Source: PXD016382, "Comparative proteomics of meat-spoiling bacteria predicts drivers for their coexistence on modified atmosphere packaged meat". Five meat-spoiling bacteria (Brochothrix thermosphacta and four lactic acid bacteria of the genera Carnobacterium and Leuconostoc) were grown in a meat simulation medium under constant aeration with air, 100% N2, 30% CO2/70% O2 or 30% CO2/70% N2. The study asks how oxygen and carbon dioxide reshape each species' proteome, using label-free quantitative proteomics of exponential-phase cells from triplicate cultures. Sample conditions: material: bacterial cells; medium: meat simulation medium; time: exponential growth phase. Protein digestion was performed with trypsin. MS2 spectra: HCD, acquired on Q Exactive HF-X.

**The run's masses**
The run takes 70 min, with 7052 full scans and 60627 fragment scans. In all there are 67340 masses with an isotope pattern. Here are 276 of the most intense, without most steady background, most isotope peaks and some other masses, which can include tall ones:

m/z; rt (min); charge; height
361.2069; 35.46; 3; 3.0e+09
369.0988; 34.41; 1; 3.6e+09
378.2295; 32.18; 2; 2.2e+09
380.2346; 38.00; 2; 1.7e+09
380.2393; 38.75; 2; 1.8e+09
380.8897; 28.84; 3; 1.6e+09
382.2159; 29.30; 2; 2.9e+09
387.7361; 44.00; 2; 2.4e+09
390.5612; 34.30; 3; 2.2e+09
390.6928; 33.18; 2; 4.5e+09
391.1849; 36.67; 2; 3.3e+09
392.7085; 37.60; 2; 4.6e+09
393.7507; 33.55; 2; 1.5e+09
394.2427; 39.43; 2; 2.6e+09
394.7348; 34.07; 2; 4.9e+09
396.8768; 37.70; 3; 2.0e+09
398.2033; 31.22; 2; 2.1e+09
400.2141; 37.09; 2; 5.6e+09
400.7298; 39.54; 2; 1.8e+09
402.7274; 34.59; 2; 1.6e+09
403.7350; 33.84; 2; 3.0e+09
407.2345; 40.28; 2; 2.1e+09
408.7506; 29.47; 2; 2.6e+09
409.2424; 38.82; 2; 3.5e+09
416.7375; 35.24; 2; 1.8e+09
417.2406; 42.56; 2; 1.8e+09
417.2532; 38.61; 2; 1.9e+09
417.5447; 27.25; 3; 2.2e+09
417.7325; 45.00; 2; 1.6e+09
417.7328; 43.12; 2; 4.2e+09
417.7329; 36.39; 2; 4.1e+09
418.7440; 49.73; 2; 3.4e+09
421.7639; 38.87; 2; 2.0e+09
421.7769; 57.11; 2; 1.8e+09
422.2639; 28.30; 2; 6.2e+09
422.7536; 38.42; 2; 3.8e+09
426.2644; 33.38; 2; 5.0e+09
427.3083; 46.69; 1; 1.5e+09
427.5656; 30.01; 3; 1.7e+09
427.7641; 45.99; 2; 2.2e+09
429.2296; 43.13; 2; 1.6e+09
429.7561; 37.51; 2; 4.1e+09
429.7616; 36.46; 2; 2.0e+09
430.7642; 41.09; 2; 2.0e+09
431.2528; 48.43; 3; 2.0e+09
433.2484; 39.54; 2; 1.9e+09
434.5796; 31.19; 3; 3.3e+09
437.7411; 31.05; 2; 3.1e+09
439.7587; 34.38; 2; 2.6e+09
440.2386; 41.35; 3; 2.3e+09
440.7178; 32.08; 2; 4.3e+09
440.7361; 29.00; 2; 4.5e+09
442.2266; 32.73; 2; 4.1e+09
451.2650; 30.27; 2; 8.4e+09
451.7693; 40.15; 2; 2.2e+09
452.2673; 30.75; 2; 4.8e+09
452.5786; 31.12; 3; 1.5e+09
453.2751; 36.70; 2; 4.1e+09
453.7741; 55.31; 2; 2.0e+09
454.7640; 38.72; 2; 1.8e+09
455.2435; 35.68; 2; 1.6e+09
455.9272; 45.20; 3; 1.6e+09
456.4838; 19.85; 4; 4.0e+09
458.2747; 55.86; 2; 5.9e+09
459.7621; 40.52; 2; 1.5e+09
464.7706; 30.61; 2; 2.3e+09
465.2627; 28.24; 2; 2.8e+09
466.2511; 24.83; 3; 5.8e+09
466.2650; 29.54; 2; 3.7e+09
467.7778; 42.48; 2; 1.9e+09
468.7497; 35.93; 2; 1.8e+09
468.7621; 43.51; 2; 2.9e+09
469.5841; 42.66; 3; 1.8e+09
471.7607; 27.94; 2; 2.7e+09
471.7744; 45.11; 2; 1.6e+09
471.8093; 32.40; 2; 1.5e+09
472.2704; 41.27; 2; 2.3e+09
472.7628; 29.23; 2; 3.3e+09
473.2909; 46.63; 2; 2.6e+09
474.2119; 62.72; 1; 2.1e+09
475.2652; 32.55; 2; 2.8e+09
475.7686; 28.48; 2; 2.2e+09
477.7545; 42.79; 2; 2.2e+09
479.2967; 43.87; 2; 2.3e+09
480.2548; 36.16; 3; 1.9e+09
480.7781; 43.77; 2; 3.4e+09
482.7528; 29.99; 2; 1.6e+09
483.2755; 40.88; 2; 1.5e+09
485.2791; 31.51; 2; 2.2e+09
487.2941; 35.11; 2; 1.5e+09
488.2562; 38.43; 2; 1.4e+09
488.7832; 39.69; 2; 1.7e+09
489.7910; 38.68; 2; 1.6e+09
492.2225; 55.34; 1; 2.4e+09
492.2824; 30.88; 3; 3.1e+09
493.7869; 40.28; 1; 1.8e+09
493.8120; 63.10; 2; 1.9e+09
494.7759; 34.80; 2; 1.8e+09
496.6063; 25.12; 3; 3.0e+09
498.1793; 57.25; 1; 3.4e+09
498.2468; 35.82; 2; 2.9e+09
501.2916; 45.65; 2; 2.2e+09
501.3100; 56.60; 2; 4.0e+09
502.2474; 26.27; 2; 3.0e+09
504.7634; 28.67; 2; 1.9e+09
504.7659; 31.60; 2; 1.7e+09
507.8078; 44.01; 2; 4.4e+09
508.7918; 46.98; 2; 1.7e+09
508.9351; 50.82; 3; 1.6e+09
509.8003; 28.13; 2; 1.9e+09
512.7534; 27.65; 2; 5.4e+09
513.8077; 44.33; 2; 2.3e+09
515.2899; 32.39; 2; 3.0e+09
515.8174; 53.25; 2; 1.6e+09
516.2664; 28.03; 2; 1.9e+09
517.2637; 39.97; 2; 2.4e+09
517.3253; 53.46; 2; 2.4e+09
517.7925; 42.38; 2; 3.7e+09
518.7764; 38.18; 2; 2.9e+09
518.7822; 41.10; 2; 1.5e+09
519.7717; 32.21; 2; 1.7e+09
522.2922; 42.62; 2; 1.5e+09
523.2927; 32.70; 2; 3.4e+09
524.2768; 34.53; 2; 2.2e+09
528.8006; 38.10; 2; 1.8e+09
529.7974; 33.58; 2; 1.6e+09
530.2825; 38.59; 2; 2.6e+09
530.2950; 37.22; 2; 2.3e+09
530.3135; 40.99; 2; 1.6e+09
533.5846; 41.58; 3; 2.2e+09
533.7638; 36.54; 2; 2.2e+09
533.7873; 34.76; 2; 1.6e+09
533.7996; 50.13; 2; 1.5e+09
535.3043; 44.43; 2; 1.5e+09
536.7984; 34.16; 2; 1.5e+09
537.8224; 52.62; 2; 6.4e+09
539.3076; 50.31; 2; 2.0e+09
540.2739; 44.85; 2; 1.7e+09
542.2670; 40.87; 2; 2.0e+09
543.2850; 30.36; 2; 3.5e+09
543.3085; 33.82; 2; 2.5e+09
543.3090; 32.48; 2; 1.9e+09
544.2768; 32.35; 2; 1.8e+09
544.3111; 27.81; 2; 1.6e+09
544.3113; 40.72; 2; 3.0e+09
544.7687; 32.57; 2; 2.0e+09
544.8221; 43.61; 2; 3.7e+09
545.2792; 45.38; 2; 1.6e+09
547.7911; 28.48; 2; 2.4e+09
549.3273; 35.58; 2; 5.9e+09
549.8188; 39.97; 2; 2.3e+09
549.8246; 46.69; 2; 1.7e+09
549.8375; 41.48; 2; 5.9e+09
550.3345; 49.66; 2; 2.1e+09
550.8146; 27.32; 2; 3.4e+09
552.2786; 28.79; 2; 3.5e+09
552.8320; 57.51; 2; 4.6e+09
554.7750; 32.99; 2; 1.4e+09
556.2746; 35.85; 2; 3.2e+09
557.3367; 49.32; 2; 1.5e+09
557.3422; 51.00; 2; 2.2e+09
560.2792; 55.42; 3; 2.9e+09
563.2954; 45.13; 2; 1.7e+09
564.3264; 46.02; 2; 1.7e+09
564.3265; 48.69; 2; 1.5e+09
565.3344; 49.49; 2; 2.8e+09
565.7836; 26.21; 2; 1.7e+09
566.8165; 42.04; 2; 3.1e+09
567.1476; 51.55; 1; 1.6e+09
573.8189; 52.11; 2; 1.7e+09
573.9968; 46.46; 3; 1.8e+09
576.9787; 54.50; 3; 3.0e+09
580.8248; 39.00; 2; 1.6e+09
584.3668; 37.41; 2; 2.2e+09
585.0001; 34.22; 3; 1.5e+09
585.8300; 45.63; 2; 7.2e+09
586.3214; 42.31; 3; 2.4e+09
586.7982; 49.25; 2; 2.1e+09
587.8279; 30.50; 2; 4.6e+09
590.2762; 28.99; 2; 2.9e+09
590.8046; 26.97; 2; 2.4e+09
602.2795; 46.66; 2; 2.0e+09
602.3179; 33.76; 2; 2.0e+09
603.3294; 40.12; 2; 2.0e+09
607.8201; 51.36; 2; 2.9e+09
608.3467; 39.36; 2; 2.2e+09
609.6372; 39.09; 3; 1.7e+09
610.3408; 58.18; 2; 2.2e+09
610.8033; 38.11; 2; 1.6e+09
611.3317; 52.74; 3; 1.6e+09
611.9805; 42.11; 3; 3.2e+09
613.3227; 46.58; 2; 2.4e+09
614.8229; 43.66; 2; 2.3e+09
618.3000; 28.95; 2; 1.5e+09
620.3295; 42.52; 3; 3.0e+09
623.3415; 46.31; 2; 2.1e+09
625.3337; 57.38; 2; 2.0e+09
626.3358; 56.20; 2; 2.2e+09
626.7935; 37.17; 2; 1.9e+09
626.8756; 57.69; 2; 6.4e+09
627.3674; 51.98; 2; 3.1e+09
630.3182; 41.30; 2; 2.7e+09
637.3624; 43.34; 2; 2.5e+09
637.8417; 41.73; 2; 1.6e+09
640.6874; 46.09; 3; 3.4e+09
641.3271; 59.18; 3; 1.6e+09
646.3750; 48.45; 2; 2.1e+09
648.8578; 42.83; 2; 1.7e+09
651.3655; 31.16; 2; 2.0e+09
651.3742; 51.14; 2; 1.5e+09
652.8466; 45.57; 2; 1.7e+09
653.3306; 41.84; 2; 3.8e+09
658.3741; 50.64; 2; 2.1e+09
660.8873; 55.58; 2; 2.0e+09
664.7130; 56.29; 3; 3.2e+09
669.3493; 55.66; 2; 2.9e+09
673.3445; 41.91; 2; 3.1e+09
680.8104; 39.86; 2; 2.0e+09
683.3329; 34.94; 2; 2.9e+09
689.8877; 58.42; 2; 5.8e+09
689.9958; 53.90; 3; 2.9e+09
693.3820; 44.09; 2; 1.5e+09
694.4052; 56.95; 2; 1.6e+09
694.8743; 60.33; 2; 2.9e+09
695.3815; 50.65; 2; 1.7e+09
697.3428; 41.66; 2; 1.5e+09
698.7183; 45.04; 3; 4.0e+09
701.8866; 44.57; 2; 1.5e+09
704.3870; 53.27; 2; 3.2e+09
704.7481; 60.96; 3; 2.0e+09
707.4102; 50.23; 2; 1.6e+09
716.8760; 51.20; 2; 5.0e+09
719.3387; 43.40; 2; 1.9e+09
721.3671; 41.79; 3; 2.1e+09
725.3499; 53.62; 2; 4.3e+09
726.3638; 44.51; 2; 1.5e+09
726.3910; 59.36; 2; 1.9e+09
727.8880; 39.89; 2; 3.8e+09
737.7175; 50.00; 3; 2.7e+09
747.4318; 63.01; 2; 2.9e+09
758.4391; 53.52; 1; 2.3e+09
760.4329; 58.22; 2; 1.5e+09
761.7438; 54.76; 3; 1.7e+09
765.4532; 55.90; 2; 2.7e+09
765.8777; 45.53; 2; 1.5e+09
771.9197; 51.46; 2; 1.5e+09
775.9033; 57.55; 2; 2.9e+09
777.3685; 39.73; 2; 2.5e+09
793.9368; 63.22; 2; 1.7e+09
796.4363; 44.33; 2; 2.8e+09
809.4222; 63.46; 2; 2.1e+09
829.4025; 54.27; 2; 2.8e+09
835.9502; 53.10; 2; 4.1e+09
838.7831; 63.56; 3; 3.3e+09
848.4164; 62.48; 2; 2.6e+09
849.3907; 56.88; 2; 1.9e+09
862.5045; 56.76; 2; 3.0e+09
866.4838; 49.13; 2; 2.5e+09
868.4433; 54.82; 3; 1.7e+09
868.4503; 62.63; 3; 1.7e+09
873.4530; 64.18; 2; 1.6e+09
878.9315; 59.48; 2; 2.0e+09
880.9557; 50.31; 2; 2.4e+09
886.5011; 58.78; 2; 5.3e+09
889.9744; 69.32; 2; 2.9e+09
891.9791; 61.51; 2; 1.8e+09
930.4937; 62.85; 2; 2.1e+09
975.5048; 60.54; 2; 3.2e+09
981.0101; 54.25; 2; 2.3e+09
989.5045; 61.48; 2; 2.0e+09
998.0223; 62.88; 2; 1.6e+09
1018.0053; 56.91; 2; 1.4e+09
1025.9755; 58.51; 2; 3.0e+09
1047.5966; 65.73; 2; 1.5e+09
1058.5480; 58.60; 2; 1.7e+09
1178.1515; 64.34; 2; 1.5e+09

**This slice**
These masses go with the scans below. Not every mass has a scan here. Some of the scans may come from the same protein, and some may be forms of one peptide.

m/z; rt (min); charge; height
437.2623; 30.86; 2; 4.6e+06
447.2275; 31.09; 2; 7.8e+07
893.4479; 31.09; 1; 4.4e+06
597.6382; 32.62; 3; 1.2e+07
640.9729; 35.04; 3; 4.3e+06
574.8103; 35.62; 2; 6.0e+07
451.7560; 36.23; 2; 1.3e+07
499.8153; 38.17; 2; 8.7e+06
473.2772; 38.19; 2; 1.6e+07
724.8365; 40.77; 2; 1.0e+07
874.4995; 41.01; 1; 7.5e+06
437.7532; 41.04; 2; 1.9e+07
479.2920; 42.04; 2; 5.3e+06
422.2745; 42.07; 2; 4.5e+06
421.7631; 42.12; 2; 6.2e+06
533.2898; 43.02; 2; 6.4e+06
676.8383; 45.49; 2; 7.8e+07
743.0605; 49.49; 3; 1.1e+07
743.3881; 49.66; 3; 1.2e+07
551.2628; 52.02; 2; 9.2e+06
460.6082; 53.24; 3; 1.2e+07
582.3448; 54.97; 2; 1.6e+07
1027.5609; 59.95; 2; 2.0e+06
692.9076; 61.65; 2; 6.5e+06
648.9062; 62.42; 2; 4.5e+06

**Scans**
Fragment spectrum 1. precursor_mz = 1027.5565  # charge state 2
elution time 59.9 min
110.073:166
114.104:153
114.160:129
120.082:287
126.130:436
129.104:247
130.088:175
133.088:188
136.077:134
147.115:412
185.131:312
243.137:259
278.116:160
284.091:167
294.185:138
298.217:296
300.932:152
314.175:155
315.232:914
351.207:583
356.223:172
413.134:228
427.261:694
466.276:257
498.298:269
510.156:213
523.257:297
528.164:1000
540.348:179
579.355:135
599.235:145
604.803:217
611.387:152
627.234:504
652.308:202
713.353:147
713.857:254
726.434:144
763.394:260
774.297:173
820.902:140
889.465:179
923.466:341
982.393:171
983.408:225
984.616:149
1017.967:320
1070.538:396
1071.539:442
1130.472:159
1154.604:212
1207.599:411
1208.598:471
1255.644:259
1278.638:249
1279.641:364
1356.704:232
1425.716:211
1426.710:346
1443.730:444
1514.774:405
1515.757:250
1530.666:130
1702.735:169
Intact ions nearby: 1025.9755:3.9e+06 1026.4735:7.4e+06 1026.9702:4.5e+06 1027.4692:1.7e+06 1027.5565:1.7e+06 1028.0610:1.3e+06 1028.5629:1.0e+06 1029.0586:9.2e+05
Peak assignments:
* 147.115 = y1
* 466.276 = y4
* 579.355 = y5
* 726.434 = y6
* 1154.604 = y10
* 1255.644 = y11
* 1356.704 = y12
* 1443.730 = y13
* 1514.774 = y14
* 185.131 = b2
* 298.217 = b3
* 427.261 = b4
* 540.348 = b5
* 611.387 = b6
* 129.104 = y1-18
* 130.088 = y1-17
* 1425.716 = y13-18
* 1426.710 = y13-17
* 713.857 = y13-17^2
* 314.175 = int(EIA)
* 356.223 = int(LIE)
* 120.082 = immonium F
* 136.077 = immonium Y
Peptide: ALIEIASTTNAQDFLGYVK
Match probability: 99%

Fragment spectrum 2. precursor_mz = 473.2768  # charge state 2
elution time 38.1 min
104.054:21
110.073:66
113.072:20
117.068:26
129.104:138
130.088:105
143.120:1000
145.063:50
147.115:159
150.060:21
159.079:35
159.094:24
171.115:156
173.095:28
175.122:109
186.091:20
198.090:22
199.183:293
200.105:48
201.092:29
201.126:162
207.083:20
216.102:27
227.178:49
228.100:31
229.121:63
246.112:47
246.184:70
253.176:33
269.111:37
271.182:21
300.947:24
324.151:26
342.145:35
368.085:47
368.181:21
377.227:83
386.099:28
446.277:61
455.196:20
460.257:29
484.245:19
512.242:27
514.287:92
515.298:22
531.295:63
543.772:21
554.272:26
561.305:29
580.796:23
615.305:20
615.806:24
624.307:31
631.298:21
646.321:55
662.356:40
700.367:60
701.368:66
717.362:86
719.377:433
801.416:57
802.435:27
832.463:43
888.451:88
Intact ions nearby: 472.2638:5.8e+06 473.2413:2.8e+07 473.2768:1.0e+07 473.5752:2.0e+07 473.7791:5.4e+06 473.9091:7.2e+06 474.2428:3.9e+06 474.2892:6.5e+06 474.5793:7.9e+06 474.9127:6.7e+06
Peak assignments:
* 175.122 = y1
* 446.277 = y4
* 561.305 = y5
* 662.356 = y6
* 719.377 = y7
* 832.463 = y8
* 227.178 = b2
* 701.368 = y7-18
* 199.183 = a2
Peptide: LIGTDISAR
Match probability: 95%
Probably co-isolated: GISGTNSTWHMVK, charge 3, m/z 473.24; its peaks: y1 147.115, b2 171.115, y2 246.184, y3 377.227, y4 514.287, y5 700.367, y6 801.416, y7 888.451

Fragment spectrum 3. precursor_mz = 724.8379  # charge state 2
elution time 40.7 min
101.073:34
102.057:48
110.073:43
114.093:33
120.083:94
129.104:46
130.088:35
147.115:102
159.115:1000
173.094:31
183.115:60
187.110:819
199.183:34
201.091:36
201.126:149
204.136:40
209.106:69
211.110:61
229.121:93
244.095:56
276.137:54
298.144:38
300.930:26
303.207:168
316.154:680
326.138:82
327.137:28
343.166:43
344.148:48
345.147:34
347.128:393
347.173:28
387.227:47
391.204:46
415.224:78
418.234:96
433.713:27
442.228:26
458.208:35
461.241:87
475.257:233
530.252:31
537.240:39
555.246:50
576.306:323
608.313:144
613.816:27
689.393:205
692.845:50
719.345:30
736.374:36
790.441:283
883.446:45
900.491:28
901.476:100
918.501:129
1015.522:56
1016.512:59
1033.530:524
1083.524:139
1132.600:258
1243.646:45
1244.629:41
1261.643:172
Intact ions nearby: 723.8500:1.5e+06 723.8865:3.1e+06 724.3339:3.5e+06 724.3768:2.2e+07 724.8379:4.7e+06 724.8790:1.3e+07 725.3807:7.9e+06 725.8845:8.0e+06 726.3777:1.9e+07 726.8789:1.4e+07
Peak assignments: no assignments
Peptide: not identified

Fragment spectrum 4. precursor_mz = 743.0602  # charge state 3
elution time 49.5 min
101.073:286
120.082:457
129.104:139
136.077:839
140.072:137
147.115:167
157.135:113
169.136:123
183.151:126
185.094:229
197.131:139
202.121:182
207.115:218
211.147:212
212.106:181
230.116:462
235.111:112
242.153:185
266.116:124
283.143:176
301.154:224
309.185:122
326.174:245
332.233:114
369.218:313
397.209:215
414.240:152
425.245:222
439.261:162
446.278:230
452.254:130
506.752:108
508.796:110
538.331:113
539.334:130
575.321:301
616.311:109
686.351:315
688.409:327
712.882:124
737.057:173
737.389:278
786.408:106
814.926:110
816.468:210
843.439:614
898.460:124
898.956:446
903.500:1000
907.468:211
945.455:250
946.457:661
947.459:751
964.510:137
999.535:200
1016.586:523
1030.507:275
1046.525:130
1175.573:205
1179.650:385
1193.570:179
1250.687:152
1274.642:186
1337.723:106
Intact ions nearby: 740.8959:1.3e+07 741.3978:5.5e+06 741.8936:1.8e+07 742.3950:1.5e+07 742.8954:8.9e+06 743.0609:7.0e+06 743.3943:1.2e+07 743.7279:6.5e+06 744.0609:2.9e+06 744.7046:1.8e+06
Peak assignments:
* 147.115 = y1
* 332.233 = y3
* 446.278 = y4
* 575.321 = y5
* 688.409 = y6
* 816.468 = y7
* 903.500 = y8
* 452.254 = y8^2
* 1016.586 = y9
* 508.796 = y9^2
* 1179.650 = y10
* 1250.687 = y11
* 1337.723 = y12
* 712.882 = y13^2
* 814.926 = y15^2
* 843.439 = y16^2
* 907.468 = y17^2
* 999.535 = y19^2
* 230.116 = b2
* 301.154 = b3
* 414.240 = b4
* 129.104 = y1-18
* 898.460 = y17-18^2
* 898.956 = y17-17^2
* 212.106 = b2-18
* 283.143 = b3-18
* 397.209 = b4-17
* 1030.507 = b11-18
* 1193.570 = b12-18
* 101.073 = a1
* 202.121 = a2
* 737.057 = parent-18^3
* 737.389 = parent-17^3
* 207.115 = int(FS-28)
* 235.111 = int(FS)
* 242.153 = int(LQ)
* 120.082 = immonium F
* 136.077 = immonium Y
Peptide: QTALQGGFSSAYLSQIENGKK
Match probability: 99%

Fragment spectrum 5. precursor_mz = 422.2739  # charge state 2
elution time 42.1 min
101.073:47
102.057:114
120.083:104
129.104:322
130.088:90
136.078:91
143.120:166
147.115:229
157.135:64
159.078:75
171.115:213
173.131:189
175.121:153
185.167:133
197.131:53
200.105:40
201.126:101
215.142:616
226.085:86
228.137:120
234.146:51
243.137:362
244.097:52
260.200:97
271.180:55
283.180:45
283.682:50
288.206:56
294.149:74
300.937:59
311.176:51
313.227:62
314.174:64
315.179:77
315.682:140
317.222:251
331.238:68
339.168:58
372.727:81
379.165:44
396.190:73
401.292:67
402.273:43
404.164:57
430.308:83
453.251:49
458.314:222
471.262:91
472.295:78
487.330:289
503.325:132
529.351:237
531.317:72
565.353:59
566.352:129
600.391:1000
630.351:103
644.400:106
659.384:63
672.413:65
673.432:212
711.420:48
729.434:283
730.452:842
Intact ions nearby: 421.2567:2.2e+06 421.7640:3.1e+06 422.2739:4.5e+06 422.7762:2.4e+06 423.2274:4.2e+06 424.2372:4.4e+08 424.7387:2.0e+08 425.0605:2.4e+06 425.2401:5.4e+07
Peak assignments:
* 147.115 = y1
* 260.200 = y2
* 331.238 = y3
* 402.273 = y4
* 503.325 = y5
* 673.432 = y7
* 730.452 = y8
* 171.115 = b2
* 228.137 = b3
* 129.104 = y1-18
* 130.088 = y1-17
* 313.227 = y3-18
* 143.120 = a2
Peptide: IGGITAALK
Match probability: 99%
Probably co-isolated: LEAAGLIR, charge 2, m/z 421.76; its peaks: y1 175.121, b2 243.137, y2 288.206, b3 314.174, y3 401.292, y4 458.314, y5 529.351, y6 600.391, y7 729.434

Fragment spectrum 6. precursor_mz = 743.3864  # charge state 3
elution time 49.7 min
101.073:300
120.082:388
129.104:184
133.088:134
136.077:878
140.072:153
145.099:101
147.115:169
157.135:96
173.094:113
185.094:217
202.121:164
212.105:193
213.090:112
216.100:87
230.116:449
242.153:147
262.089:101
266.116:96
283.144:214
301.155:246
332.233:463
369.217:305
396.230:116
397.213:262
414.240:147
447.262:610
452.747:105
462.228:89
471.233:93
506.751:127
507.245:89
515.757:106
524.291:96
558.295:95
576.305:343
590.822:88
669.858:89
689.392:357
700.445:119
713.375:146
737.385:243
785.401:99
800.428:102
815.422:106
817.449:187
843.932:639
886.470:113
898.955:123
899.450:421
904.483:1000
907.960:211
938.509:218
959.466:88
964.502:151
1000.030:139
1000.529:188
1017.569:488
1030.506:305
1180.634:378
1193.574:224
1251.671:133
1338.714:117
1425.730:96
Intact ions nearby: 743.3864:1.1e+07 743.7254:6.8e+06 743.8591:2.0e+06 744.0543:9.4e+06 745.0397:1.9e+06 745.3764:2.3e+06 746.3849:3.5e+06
Against scan 4, this peptide measures about 0.98 Da heavier. Recurring here: scan 4's b2, b3, b4, y1 and y3. Moved by the same mass: scan 4's y4 to 447.262, y5 to 576.305, y6 to 689.392, y7 to 817.449, y8 to 904.483.
Peak assignments:
* 147.115 = y1
* 332.233 = y3
* 447.262 = y4
* 576.305 = y5
* 689.392 = y6
* 817.449 = y7
* 904.483 = y8
* 452.747 = y8^2
* 1017.569 = y9
* 1180.634 = y10
* 590.822 = y10^2
* 1251.671 = y11
* 1338.714 = y12
* 669.858 = y12^2
* 1425.730 = y13
* 713.375 = y13^2
* 815.422 = y15^2
* 843.932 = y16^2
* 907.960 = y17^2
* 964.502 = y18^2
* 1000.030 = y19^2
* 230.116 = b2
* 301.155 = b3
* 414.240 = b4
* 129.104 = y1-18
* 558.295 = y5-18
* 800.428 = y7-17
* 886.470 = y8-18
* 898.955 = y17-18^2
* 899.450 = y17-17^2
* 212.105 = b2-18
* 213.090 = b2-17
* 283.144 = b3-18
* 396.230 = b4-18
* 397.213 = b4-17
* 524.291 = b5-18
* 785.401 = b8-18
* 959.466 = b10-18
* 1030.506 = b11-18
* 1193.574 = b12-18
* 101.073 = a1
* 202.121 = a2
* 737.385 = parent-18^3
* 145.099 = int(TA-28)
* 173.094 = int(TA)
* 216.100 = int(SQ)
* 242.153 = int(LQ)
* 120.082 = immonium F
* 136.077 = immonium Y
* 1000.529 = y19^2 iso1
Peptide: QTALQGGFSSAYLSQIEN[+0.9840]GKK
Match probability: 99%

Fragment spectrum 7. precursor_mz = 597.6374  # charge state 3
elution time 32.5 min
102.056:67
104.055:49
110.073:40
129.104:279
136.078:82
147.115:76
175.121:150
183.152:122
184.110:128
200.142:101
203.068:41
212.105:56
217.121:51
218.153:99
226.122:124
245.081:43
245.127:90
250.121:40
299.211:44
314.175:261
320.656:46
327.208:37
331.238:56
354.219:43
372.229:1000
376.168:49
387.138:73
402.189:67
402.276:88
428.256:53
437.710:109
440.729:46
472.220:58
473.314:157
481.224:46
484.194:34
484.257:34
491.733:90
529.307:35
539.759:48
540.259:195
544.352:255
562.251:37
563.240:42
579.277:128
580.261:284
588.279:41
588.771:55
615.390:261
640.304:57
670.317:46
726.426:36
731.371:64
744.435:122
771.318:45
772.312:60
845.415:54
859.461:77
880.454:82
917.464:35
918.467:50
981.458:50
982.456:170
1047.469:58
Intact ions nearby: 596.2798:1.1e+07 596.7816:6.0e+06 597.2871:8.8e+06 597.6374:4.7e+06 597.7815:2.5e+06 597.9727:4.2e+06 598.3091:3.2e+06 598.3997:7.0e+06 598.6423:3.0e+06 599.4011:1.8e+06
Peak assignments:
* 147.115 = y1
* 218.153 = y2
* 331.238 = y3
* 402.276 = y4
* 473.314 = y5
* 544.352 = y6
* 615.390 = y7
* 744.435 = y8
* 859.461 = y9
* 200.142 = b2
* 299.211 = b3
* 428.256 = b4
* 529.307 = b5
* 731.371 = b7
* 845.415 = b8
* 1047.469 = b10
* 129.104 = y1-18
* 726.426 = y8-18
* 579.277 = y12-18^2
* 327.208 = int(AAAL)
* 102.056 = immonium E
Peptide: AKVETSDNSDEAAAALAK
Match probability: 99%

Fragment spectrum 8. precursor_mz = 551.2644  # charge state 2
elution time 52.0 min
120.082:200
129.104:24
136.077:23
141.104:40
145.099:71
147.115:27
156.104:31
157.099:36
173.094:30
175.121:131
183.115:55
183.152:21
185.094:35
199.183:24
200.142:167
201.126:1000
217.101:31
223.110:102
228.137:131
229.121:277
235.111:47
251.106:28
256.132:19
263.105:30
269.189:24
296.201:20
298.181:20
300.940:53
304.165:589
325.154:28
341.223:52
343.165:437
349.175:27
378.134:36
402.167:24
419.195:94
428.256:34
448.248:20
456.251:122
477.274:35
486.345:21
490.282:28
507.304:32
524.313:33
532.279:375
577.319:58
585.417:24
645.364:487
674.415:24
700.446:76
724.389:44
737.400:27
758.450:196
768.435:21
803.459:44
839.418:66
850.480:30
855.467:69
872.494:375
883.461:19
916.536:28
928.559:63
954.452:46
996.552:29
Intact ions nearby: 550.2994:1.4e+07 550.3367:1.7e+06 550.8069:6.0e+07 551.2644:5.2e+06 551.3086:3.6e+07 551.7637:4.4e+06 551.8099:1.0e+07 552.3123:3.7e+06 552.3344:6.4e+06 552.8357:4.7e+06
Peak assignments:
* 175.121 = y1
* 490.282 = y4
* 577.319 = y5
* 724.389 = y6
* 839.418 = y7
* 954.452 = y8
* 263.105 = b2
* 378.134 = b3
* 235.111 = a2
* 120.082 = immonium F
Peptide: FDDFSAMIR
Match probability: 90%
Probably co-isolated: DINLIIDER, charge 2, m/z 550.81; its peaks: b2 229.121, y2 304.165, b3 343.165, y3 419.195, b4 456.251, y4 532.279, y5 645.364, y6 758.450, y7 872.494

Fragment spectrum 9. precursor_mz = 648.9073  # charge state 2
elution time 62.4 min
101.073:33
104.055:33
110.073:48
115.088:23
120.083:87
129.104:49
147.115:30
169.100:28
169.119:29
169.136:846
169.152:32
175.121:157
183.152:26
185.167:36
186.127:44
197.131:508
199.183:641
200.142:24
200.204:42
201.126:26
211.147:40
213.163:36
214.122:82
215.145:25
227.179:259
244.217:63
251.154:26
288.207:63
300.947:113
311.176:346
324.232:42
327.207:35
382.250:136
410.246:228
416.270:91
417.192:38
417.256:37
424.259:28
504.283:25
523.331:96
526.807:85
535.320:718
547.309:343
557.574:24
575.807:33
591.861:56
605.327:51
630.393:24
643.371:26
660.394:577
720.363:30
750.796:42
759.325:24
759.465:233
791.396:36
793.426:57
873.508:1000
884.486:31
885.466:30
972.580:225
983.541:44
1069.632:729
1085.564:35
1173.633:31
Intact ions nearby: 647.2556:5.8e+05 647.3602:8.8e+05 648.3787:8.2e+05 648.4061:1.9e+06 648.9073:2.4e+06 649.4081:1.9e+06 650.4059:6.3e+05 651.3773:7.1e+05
Peak assignments: no assignments
Peptide: unidentified

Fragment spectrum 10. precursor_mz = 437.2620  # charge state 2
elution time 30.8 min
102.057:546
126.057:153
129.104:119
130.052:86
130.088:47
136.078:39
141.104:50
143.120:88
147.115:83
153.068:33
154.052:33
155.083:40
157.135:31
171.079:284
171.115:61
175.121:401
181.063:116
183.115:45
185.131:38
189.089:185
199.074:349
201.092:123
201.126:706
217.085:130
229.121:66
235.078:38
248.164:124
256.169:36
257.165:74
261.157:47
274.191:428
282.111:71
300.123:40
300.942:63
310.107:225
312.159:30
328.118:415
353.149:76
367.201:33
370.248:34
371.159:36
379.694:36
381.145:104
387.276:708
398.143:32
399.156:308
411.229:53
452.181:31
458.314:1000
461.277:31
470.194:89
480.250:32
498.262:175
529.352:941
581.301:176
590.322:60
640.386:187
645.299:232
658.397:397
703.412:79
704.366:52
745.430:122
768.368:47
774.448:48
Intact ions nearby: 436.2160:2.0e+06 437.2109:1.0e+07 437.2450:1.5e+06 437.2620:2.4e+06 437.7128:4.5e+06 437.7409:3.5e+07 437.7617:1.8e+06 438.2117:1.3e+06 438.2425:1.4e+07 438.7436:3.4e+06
Peak assignments:
* 147.115 = y1
* 261.157 = y2
* 461.277 = y4
* 590.322 = y5
* 703.412 = y6
* 774.448 = y7
* 171.115 = b2
* 129.104 = y1-18
* 130.088 = y1-17
* 143.120 = a2
* 102.057 = immonium E
Peptide: VAIETVNK
Match probability: 90%
Probably co-isolated: ESEAALVR, charge 2, m/z 437.74; its peaks: y1 175.121, b2 217.085, y2 274.191, y3 387.276, y4 458.314, y5 529.352, y6 658.397, y7 745.430

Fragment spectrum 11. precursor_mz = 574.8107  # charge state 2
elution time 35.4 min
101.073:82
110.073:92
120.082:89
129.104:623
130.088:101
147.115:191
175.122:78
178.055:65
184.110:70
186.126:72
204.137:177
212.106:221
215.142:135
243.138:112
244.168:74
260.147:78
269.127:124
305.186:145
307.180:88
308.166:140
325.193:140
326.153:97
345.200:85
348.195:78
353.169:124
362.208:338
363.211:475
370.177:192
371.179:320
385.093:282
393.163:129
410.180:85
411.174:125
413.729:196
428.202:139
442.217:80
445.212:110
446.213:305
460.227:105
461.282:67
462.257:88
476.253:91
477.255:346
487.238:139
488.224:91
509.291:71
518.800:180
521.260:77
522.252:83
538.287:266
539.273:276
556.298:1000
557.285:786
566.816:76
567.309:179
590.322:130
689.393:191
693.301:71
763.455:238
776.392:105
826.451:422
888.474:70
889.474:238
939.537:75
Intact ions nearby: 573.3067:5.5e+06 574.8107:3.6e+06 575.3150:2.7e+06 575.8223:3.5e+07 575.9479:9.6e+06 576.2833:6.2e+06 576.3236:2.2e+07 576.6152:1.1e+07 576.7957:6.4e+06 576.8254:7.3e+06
Peak assignments:
* 147.115 = y1
* 462.257 = y4
* 590.322 = y5
* 776.392 = y7
* 889.474 = y8
* 509.291 = y9^2
* 260.147 = b2
* 129.104 = y1-18
* 130.088 = y1-17
* 101.073 = immonium Q
Peptide: MKIDAQSLDK
Match probability: 90%

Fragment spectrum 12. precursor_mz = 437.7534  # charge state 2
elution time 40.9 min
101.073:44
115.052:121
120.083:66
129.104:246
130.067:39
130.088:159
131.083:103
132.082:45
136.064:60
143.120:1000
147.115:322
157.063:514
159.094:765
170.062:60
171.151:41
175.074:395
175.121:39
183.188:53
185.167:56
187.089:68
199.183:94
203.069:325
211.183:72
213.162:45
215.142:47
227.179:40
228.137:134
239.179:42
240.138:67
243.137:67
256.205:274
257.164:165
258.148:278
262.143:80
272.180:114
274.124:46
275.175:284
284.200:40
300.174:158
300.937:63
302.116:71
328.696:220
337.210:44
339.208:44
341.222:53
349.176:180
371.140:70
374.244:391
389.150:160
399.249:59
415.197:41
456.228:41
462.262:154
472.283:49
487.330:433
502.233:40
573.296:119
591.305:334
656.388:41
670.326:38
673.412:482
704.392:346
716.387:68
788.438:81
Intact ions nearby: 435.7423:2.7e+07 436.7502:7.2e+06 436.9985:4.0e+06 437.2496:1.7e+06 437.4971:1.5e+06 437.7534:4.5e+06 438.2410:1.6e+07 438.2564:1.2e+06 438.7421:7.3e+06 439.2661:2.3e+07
Peak assignments:
* 147.115 = y1
* 262.143 = y2
* 462.262 = y4
* 591.305 = y5
* 704.392 = y6
* 284.200 = b3
* 129.104 = y1-18
* 130.088 = y1-17
* 573.296 = y5-18
* 143.120 = a2
* 256.205 = a3
Peptide: VAIETVDK
Match probability: 99%
Probably co-isolated: SDWLVQK, charge 2, m/z 438.24; its peaks: b2 203.069, y2 275.175, y3 374.244, b3 389.150, y4 487.330, b4 502.233, y5 673.412, y6 788.438

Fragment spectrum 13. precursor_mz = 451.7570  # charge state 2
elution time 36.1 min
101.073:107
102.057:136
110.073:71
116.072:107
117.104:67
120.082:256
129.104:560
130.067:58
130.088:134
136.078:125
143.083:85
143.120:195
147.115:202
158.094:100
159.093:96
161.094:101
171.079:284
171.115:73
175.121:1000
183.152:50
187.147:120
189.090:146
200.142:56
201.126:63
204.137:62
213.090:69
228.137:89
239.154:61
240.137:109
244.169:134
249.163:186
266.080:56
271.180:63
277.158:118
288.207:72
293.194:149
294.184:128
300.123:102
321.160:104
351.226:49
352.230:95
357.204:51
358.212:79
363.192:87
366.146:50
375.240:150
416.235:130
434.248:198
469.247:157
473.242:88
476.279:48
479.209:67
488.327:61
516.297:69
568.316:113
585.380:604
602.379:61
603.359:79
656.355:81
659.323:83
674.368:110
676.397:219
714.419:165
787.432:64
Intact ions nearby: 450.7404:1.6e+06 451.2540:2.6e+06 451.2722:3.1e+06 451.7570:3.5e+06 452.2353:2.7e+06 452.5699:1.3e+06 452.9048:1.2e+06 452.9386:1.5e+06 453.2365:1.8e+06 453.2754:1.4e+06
Peak assignments:
* 175.121 = y1
* 288.207 = y2
* 375.240 = y3
* 488.327 = y4
* 585.380 = y5
* 293.194 = y5^2
* 714.419 = y6
* 189.090 = b2
* 158.094 = y1-17
* 271.180 = y2-17
* 358.212 = y3-17
* 171.079 = b2-18
* 300.123 = b3-18
* 161.094 = a2
* 102.057 = immonium E
Peptide: STEPISIR
Match probability: 99%

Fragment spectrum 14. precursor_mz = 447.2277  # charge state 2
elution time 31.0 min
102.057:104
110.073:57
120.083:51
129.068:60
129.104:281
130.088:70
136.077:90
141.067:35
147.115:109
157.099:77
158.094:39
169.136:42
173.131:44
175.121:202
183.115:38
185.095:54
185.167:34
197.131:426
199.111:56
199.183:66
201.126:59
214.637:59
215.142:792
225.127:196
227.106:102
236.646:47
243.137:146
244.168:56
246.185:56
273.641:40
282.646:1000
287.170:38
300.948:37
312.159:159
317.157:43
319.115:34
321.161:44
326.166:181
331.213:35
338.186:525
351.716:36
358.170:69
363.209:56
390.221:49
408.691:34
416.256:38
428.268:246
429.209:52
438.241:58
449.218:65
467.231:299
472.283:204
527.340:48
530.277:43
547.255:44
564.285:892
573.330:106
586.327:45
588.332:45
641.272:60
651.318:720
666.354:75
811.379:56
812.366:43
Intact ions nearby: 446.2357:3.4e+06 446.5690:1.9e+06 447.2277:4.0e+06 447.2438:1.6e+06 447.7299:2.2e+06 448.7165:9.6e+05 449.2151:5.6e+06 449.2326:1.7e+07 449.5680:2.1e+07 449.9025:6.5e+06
Peak assignments:
* 175.121 = y1
* 338.186 = y2
* 467.231 = y3
* 564.285 = y4
* 282.646 = y4^2
* 651.318 = y5
* 326.166 = y5^2
* 243.137 = b2
* 158.094 = y1-17
* 321.161 = y2-17
* 449.218 = y3-18
* 547.255 = y4-17
* 273.641 = y4-18^2
* 317.157 = y5-18^2
* 225.127 = b2-18
* 312.159 = b3-18
* 102.057 = a1
* 215.142 = a2
* 157.099 = int(SP-28)
* 173.131 = int(LS-28)
* 183.115 = int(LS-18)
* 185.095 = int(SP)
* 199.111 = int(PE-28)
* 201.126 = int(LS)
* 227.106 = int(PE)
* 136.077 = immonium Y
Peptide: ELSPEYR
Match probability: 99%

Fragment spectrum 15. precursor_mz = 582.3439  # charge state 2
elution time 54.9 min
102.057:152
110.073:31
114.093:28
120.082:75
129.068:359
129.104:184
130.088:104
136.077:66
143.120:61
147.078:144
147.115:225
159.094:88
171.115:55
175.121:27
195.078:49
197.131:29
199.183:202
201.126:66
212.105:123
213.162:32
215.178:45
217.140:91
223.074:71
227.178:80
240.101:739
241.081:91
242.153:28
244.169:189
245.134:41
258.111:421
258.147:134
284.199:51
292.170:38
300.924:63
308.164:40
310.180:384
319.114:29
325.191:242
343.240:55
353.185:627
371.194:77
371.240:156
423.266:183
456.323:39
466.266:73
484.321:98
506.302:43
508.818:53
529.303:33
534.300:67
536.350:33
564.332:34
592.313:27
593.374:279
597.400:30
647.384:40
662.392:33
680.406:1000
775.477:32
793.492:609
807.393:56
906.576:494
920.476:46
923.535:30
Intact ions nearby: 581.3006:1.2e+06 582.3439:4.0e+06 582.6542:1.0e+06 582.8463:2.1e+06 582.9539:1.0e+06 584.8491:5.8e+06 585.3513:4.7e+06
Peak assignments:
* 147.115 = y1
* 310.180 = y2
* 423.266 = y3
* 536.350 = y4
* 593.374 = y5
* 680.406 = y6
* 793.492 = y7
* 906.576 = y8
* 258.111 = b2
* 371.194 = b3
* 129.104 = y1-18
* 130.088 = y1-17
* 292.170 = y2-18
* 662.392 = y6-18
* 775.477 = y7-18
* 508.818 = y9-18^2
* 240.101 = b2-18
* 353.185 = b3-18
* 102.057 = a1
* 143.120 = int(GL-28)
* 171.115 = int(GL)
* 199.183 = int(LL-28)
* 201.126 = int(LS)
* 227.178 = int(LL)
* 242.153 = int(QL)
* 258.147 = int(LSG)
* 284.199 = int(GLL)
* 136.077 = immonium Y
Peptide: EQLLSGLLYK
Match probability: 99%

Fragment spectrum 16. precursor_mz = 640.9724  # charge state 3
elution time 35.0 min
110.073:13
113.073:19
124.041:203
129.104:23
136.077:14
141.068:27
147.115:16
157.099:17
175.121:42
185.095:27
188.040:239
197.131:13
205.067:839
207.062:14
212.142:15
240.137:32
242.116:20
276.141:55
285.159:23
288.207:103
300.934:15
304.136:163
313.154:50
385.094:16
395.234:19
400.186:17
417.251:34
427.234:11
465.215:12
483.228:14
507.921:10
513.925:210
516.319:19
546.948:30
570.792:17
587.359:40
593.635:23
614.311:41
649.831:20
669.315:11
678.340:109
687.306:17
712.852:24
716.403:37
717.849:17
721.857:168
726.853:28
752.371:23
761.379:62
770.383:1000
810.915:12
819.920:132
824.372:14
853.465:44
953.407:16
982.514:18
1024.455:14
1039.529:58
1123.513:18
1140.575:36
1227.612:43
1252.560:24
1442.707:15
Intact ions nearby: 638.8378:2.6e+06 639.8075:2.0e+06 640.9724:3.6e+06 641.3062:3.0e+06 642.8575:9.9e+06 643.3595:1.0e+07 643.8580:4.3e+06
Peak assignments: no assignments
Peptide: none found

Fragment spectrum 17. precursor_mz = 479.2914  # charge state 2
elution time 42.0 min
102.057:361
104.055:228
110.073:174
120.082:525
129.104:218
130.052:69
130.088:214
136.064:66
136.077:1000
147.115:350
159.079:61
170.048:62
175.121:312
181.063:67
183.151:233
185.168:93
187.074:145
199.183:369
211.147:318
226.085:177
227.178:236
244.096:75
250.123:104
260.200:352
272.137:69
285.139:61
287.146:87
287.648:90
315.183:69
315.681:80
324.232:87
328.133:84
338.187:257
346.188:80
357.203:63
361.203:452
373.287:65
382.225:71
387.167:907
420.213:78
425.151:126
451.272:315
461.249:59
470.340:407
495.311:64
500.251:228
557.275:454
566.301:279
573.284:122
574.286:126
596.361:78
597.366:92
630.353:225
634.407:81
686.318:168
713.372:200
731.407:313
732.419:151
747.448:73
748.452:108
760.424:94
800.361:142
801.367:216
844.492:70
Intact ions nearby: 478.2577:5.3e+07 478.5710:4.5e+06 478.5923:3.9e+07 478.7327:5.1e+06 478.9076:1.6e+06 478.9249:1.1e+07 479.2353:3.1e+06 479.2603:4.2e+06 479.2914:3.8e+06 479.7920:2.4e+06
Peak assignments:
* 147.115 = y1
* 420.213 = y4
* 630.353 = y6
* 315.681 = y6^2
* 731.407 = y7
* 844.492 = y8
* 227.178 = b2
* 129.104 = y1-18
* 130.088 = y1-17
* 357.203 = y7-18^2
* 199.183 = a2
Peptide: ILTPLSADK
Match probability: 99%
Probably co-isolated: RDDLGENYPIIK, charge 3, m/z 478.26; its peaks: y2 260.200, b2 272.137, y3 373.287, b3 387.167, y4 470.340, b4 500.251, b5 557.275, b6 686.318, y6 747.448, b7 800.361

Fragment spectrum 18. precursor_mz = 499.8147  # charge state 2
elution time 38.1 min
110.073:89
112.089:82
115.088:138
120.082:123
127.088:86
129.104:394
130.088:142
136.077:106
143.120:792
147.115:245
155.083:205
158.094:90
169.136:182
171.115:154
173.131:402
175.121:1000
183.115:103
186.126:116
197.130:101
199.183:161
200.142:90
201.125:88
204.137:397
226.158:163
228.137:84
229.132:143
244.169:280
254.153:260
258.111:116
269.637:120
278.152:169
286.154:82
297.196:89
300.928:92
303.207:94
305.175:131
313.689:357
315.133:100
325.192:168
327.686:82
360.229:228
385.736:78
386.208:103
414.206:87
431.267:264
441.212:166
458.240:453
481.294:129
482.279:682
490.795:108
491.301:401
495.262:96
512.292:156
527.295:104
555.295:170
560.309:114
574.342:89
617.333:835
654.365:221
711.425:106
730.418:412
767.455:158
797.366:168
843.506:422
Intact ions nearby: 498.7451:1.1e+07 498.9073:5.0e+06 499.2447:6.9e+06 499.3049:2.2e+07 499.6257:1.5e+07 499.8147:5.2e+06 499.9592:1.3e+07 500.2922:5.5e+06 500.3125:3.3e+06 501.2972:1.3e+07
Peak assignments:
* 175.121 = y1
* 711.425 = b7
* 158.094 = y1-17
* 490.795 = parent-18^2
* 491.301 = parent-17^2
Peptide: RLEAAGLIR
Match probability: 85%

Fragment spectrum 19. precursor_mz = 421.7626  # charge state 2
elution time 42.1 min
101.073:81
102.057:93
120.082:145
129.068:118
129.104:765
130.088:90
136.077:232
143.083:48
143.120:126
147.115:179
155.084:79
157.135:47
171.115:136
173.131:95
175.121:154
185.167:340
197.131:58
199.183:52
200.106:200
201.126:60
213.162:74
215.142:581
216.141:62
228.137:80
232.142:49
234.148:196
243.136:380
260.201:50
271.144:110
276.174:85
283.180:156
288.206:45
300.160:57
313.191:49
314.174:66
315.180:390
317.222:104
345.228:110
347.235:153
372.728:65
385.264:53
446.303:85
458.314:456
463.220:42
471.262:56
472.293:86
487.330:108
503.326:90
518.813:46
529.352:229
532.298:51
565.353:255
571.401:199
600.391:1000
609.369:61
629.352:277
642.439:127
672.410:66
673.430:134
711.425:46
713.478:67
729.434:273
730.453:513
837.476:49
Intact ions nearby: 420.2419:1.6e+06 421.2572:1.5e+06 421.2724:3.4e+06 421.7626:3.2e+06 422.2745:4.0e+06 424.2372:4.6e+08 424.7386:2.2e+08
Peak assignments:
* 175.121 = y1
* 288.206 = y2
* 458.314 = y4
* 529.352 = y5
* 600.391 = y6
* 729.434 = y7
* 243.136 = b2
* 314.174 = b3
* 711.425 = y7-18
* 215.142 = a2
* 313.191 = int(AAGL)
* 102.057 = immonium E
Peptide: LEAAGLIR
Match probability: 99%
Probably co-isolated: GAAAIIIGR, charge 2, m/z 421.27; its peaks: b2 129.068, b3 200.106, y2 232.142, b4 271.144, y3 345.228, y5 571.401, y6 642.439, y7 713.478

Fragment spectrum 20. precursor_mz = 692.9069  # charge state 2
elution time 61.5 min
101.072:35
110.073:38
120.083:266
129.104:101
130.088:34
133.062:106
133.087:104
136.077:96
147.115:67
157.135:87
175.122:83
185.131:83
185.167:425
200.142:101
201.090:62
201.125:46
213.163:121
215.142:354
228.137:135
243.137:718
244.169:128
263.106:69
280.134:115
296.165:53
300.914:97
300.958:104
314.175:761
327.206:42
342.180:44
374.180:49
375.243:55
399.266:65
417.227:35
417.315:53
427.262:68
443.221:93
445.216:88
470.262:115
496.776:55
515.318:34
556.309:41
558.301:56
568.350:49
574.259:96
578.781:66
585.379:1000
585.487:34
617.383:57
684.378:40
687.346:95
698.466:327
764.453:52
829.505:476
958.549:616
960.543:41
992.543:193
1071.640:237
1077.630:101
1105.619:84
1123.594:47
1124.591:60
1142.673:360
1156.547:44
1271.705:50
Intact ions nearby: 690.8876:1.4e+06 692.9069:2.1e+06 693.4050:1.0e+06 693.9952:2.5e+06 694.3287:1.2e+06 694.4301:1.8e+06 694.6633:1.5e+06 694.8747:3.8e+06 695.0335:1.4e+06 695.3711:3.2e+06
Peak assignments:
* 175.122 = y1
* 375.243 = y3
* 585.379 = y5
* 698.466 = y6
* 829.505 = y7
* 958.549 = y8
* 1071.640 = y9
* 1142.673 = y10
* 243.137 = b2
* 314.175 = b3
* 427.262 = b4
* 556.309 = b5
* 687.346 = b6
* 568.350 = y5-17
* 296.165 = b3-18
* 215.142 = a2
* 399.266 = a4
* 157.135 = int(AL-28)
* 185.131 = int(AL)
* 201.090 = int(EA)
* 201.125 = int(IS)
* 374.180 = int(LEM)
* 443.221 = int(EALE)
* 445.216 = int(ALEM)
Peptide: IEALEMIPISLR
Match probability: 99%

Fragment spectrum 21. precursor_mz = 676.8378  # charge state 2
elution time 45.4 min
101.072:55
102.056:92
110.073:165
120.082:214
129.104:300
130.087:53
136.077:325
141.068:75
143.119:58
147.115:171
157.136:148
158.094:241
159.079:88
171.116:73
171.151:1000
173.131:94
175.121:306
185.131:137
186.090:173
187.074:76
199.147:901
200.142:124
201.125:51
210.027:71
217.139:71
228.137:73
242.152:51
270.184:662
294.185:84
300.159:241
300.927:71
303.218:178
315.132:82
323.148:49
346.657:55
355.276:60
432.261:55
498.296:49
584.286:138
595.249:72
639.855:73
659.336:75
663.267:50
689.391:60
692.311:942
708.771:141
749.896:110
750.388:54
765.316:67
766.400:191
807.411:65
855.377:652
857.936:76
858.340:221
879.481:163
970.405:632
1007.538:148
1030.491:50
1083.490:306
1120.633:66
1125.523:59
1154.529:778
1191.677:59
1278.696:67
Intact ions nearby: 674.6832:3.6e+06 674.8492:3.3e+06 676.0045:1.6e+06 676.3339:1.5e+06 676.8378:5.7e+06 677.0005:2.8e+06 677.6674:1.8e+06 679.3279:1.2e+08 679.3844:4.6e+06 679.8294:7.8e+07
Peak assignments: no assignments
Peptide: unidentified

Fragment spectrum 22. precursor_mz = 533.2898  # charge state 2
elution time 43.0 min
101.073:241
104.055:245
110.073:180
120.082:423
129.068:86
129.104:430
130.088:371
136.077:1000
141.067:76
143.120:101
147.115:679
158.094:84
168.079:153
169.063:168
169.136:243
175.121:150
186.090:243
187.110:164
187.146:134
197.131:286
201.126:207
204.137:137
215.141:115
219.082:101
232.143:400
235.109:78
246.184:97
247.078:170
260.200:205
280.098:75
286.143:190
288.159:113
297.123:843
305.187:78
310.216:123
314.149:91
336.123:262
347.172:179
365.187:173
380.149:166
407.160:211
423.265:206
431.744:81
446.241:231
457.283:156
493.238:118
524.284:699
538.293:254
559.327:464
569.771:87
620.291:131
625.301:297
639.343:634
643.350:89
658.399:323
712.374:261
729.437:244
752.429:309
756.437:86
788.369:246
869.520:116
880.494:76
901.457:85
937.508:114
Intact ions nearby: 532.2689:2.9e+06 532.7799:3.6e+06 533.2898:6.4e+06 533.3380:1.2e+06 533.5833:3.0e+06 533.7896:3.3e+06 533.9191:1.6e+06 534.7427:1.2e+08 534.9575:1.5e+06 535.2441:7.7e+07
Peak assignments:
* 147.115 = y1
* 260.200 = y2
* 423.265 = y3
* 538.293 = y4
* 639.343 = y5
* 752.429 = y6
* 880.494 = y7
* 937.508 = y8
* 186.090 = b2
* 314.149 = b3
* 129.104 = y1-18
* 130.088 = y1-17
* 431.744 = y7-18^2
* 168.079 = b2-18
* 169.063 = b2-17
* 297.123 = b3-17
* 625.301 = b6-18
* 788.369 = b7-18
* 901.457 = b8-18
* 101.073 = a1
* 158.094 = a2
* 524.284 = parent-18^2
* 187.146 = int(LT-28)
* 197.131 = int(LT-18)
* 215.141 = int(LT)
* 380.149 = int(TDY)
* 493.238 = int(LTDY)
* 136.077 = immonium Y
Peptide: QGQLTDYIK
Match probability: 99%

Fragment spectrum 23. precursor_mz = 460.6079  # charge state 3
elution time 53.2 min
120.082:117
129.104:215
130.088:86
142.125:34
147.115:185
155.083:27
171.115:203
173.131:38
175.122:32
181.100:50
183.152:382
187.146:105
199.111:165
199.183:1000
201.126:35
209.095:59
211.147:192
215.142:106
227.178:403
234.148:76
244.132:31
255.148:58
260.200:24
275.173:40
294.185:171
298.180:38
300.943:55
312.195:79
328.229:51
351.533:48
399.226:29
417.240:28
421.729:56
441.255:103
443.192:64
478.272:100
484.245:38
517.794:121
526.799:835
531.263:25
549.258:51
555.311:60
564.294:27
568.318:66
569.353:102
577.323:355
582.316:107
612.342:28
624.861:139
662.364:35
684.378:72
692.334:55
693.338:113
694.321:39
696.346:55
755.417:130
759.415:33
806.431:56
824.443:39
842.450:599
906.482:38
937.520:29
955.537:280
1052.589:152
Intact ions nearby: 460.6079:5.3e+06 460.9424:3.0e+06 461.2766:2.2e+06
Relative to scan 17, this peptide measures about 422.23 Da heavier. Shared peaks include that scan's b2 and y1. Shifted by that mass, divided by the ion's charge: that scan's y4 to 842.450 (y7 here), y6 to 1052.589 (y9 here), y6^2 to 526.799 (y9^2 here).
Peak assignments:
* 147.115 = y1
* 294.185 = y2
* 441.255 = y3
* 569.353 = y4
* 684.378 = y5
* 755.417 = y6
* 842.450 = y7
* 421.729 = y7^2
* 955.537 = y8
* 478.272 = y8^2
* 1052.589 = y9
* 526.799 = y9^2
* 351.533 = y9^3
* 577.323 = y10^2
* 227.178 = b2
* 328.229 = b3
* 129.104 = y1-18
* 130.088 = y1-17
* 824.443 = y7-18
* 937.520 = y8-18
* 517.794 = y9-18^2
* 568.318 = y10-18^2
* 624.861 = y11-18^2
* 199.183 = a2
* 171.115 = int(TP-28)
* 173.131 = int(LS-28)
* 181.100 = int(TP-18)
* 183.152 = int(PL-28)
* 187.146 = int(LT-28)
* 199.111 = int(TP)
* 201.126 = int(LS)
* 211.147 = int(PL)
* 215.142 = int(LT)
* 244.132 = int(DK)
* 298.180 = int(PLS)
* 312.195 = int(LTP)
* 399.226 = int(TPLS)
* 484.245 = int(PLSAD)
* 612.342 = int(PLSADK)
* 120.082 = immonium F
Peptide: ILTPLSADKFFK
Match probability: 99%

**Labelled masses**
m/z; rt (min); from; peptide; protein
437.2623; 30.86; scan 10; VAIETVNK; DnaD domain protein (A0AB35FXR4)
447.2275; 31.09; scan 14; ELSPEYR; Helix-turn-helix transcriptional regulator (A0AB35G1I0)
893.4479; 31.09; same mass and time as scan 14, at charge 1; ELSPEYR; Helix-turn-helix transcriptional regulator (A0AB35G1I0)
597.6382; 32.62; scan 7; AKVETSDNSDEAAAALAK; DnaD domain protein (A0AB35FXR4)
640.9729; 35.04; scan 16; unknown; -
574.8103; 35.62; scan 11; MKIDAQSLDK; menC
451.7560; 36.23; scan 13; STEPISIR; DUF975 family protein (A0AB35FXJ5)
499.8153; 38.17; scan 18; RLEAAGLIR; DnaD domain protein (A0AB35FXR4)
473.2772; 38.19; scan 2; LIGTDISAR; DnaD domain protein (A0AB35FXR4)
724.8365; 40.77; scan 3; unknown; -
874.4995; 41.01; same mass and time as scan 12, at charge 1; VAIETVDK; DnaD domain protein (A0AB35FXR4) (or a close relative)
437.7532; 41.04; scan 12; VAIETVDK; DnaD domain protein (A0AB35FXR4) (or a close relative)
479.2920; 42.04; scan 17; ILTPLSADK; DnaD domain protein (A0AB35FXR4)
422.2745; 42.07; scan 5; IGGITAALK; menC
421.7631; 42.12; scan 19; LEAAGLIR; DnaD domain protein (A0AB35FXR4)
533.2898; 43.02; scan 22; QGQLTDYIK; DUF975 family protein (A0AB35FXJ5)
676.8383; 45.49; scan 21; unknown; -
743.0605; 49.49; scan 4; QTALQGGFSSAYLSQIENGKK; Helix-turn-helix transcriptional regulator (A0AB35G1I0)
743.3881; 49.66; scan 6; QTALQGGFSSAYLSQIEN[+0.9840]GKK; Helix-turn-helix transcriptional regulator (A0AB35G1I0)
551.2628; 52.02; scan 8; FDDFSAMIR; DnaD domain protein (A0AB35FXR4)
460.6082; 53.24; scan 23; ILTPLSADKFFK; DnaD domain protein (A0AB35FXR4)
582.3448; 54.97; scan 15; EQLLSGLLYK; DnaD domain protein (A0AB35FXR4)
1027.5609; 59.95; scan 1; ALIEIASTTNAQDFLGYVK; DnaD domain protein (A0AB35FXR4)
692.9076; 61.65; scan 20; IEALEMIPISLR; a variant or close relative of menC
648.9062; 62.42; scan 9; unknown; -

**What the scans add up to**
- Scans 1, 2, 7, 8, 10, 12, 15, 17, 18, 19 and 23: 11 peptides of DnaD domain protein (KII88_01965, A0AB35FXR4). These scans cover residues 87-95, 111-132, 154-162, 196-204, 264-271, 292-310 and 423-440 of its 448 residues. 1 of the peptides could also come from a close relative.
- Scans 4, 6 and 14: 2 peptides of Helix-turn-helix transcriptional regulator (KII88_09005, A0AB35G1I0). These scans cover residues 24-44 and 103-109 of its 126 residues.
- Scans 5, 11 and 20: 3 peptides of o-succinylbenzoate synthase (menC, A0AB35G0K3) or of its close relatives.
- Scans 13 and 22: 2 peptides of DUF975 family protein (KII88_01975, A0AB35FXJ5). These scans cover residues 3-10 and 177-185 of its 249 residues.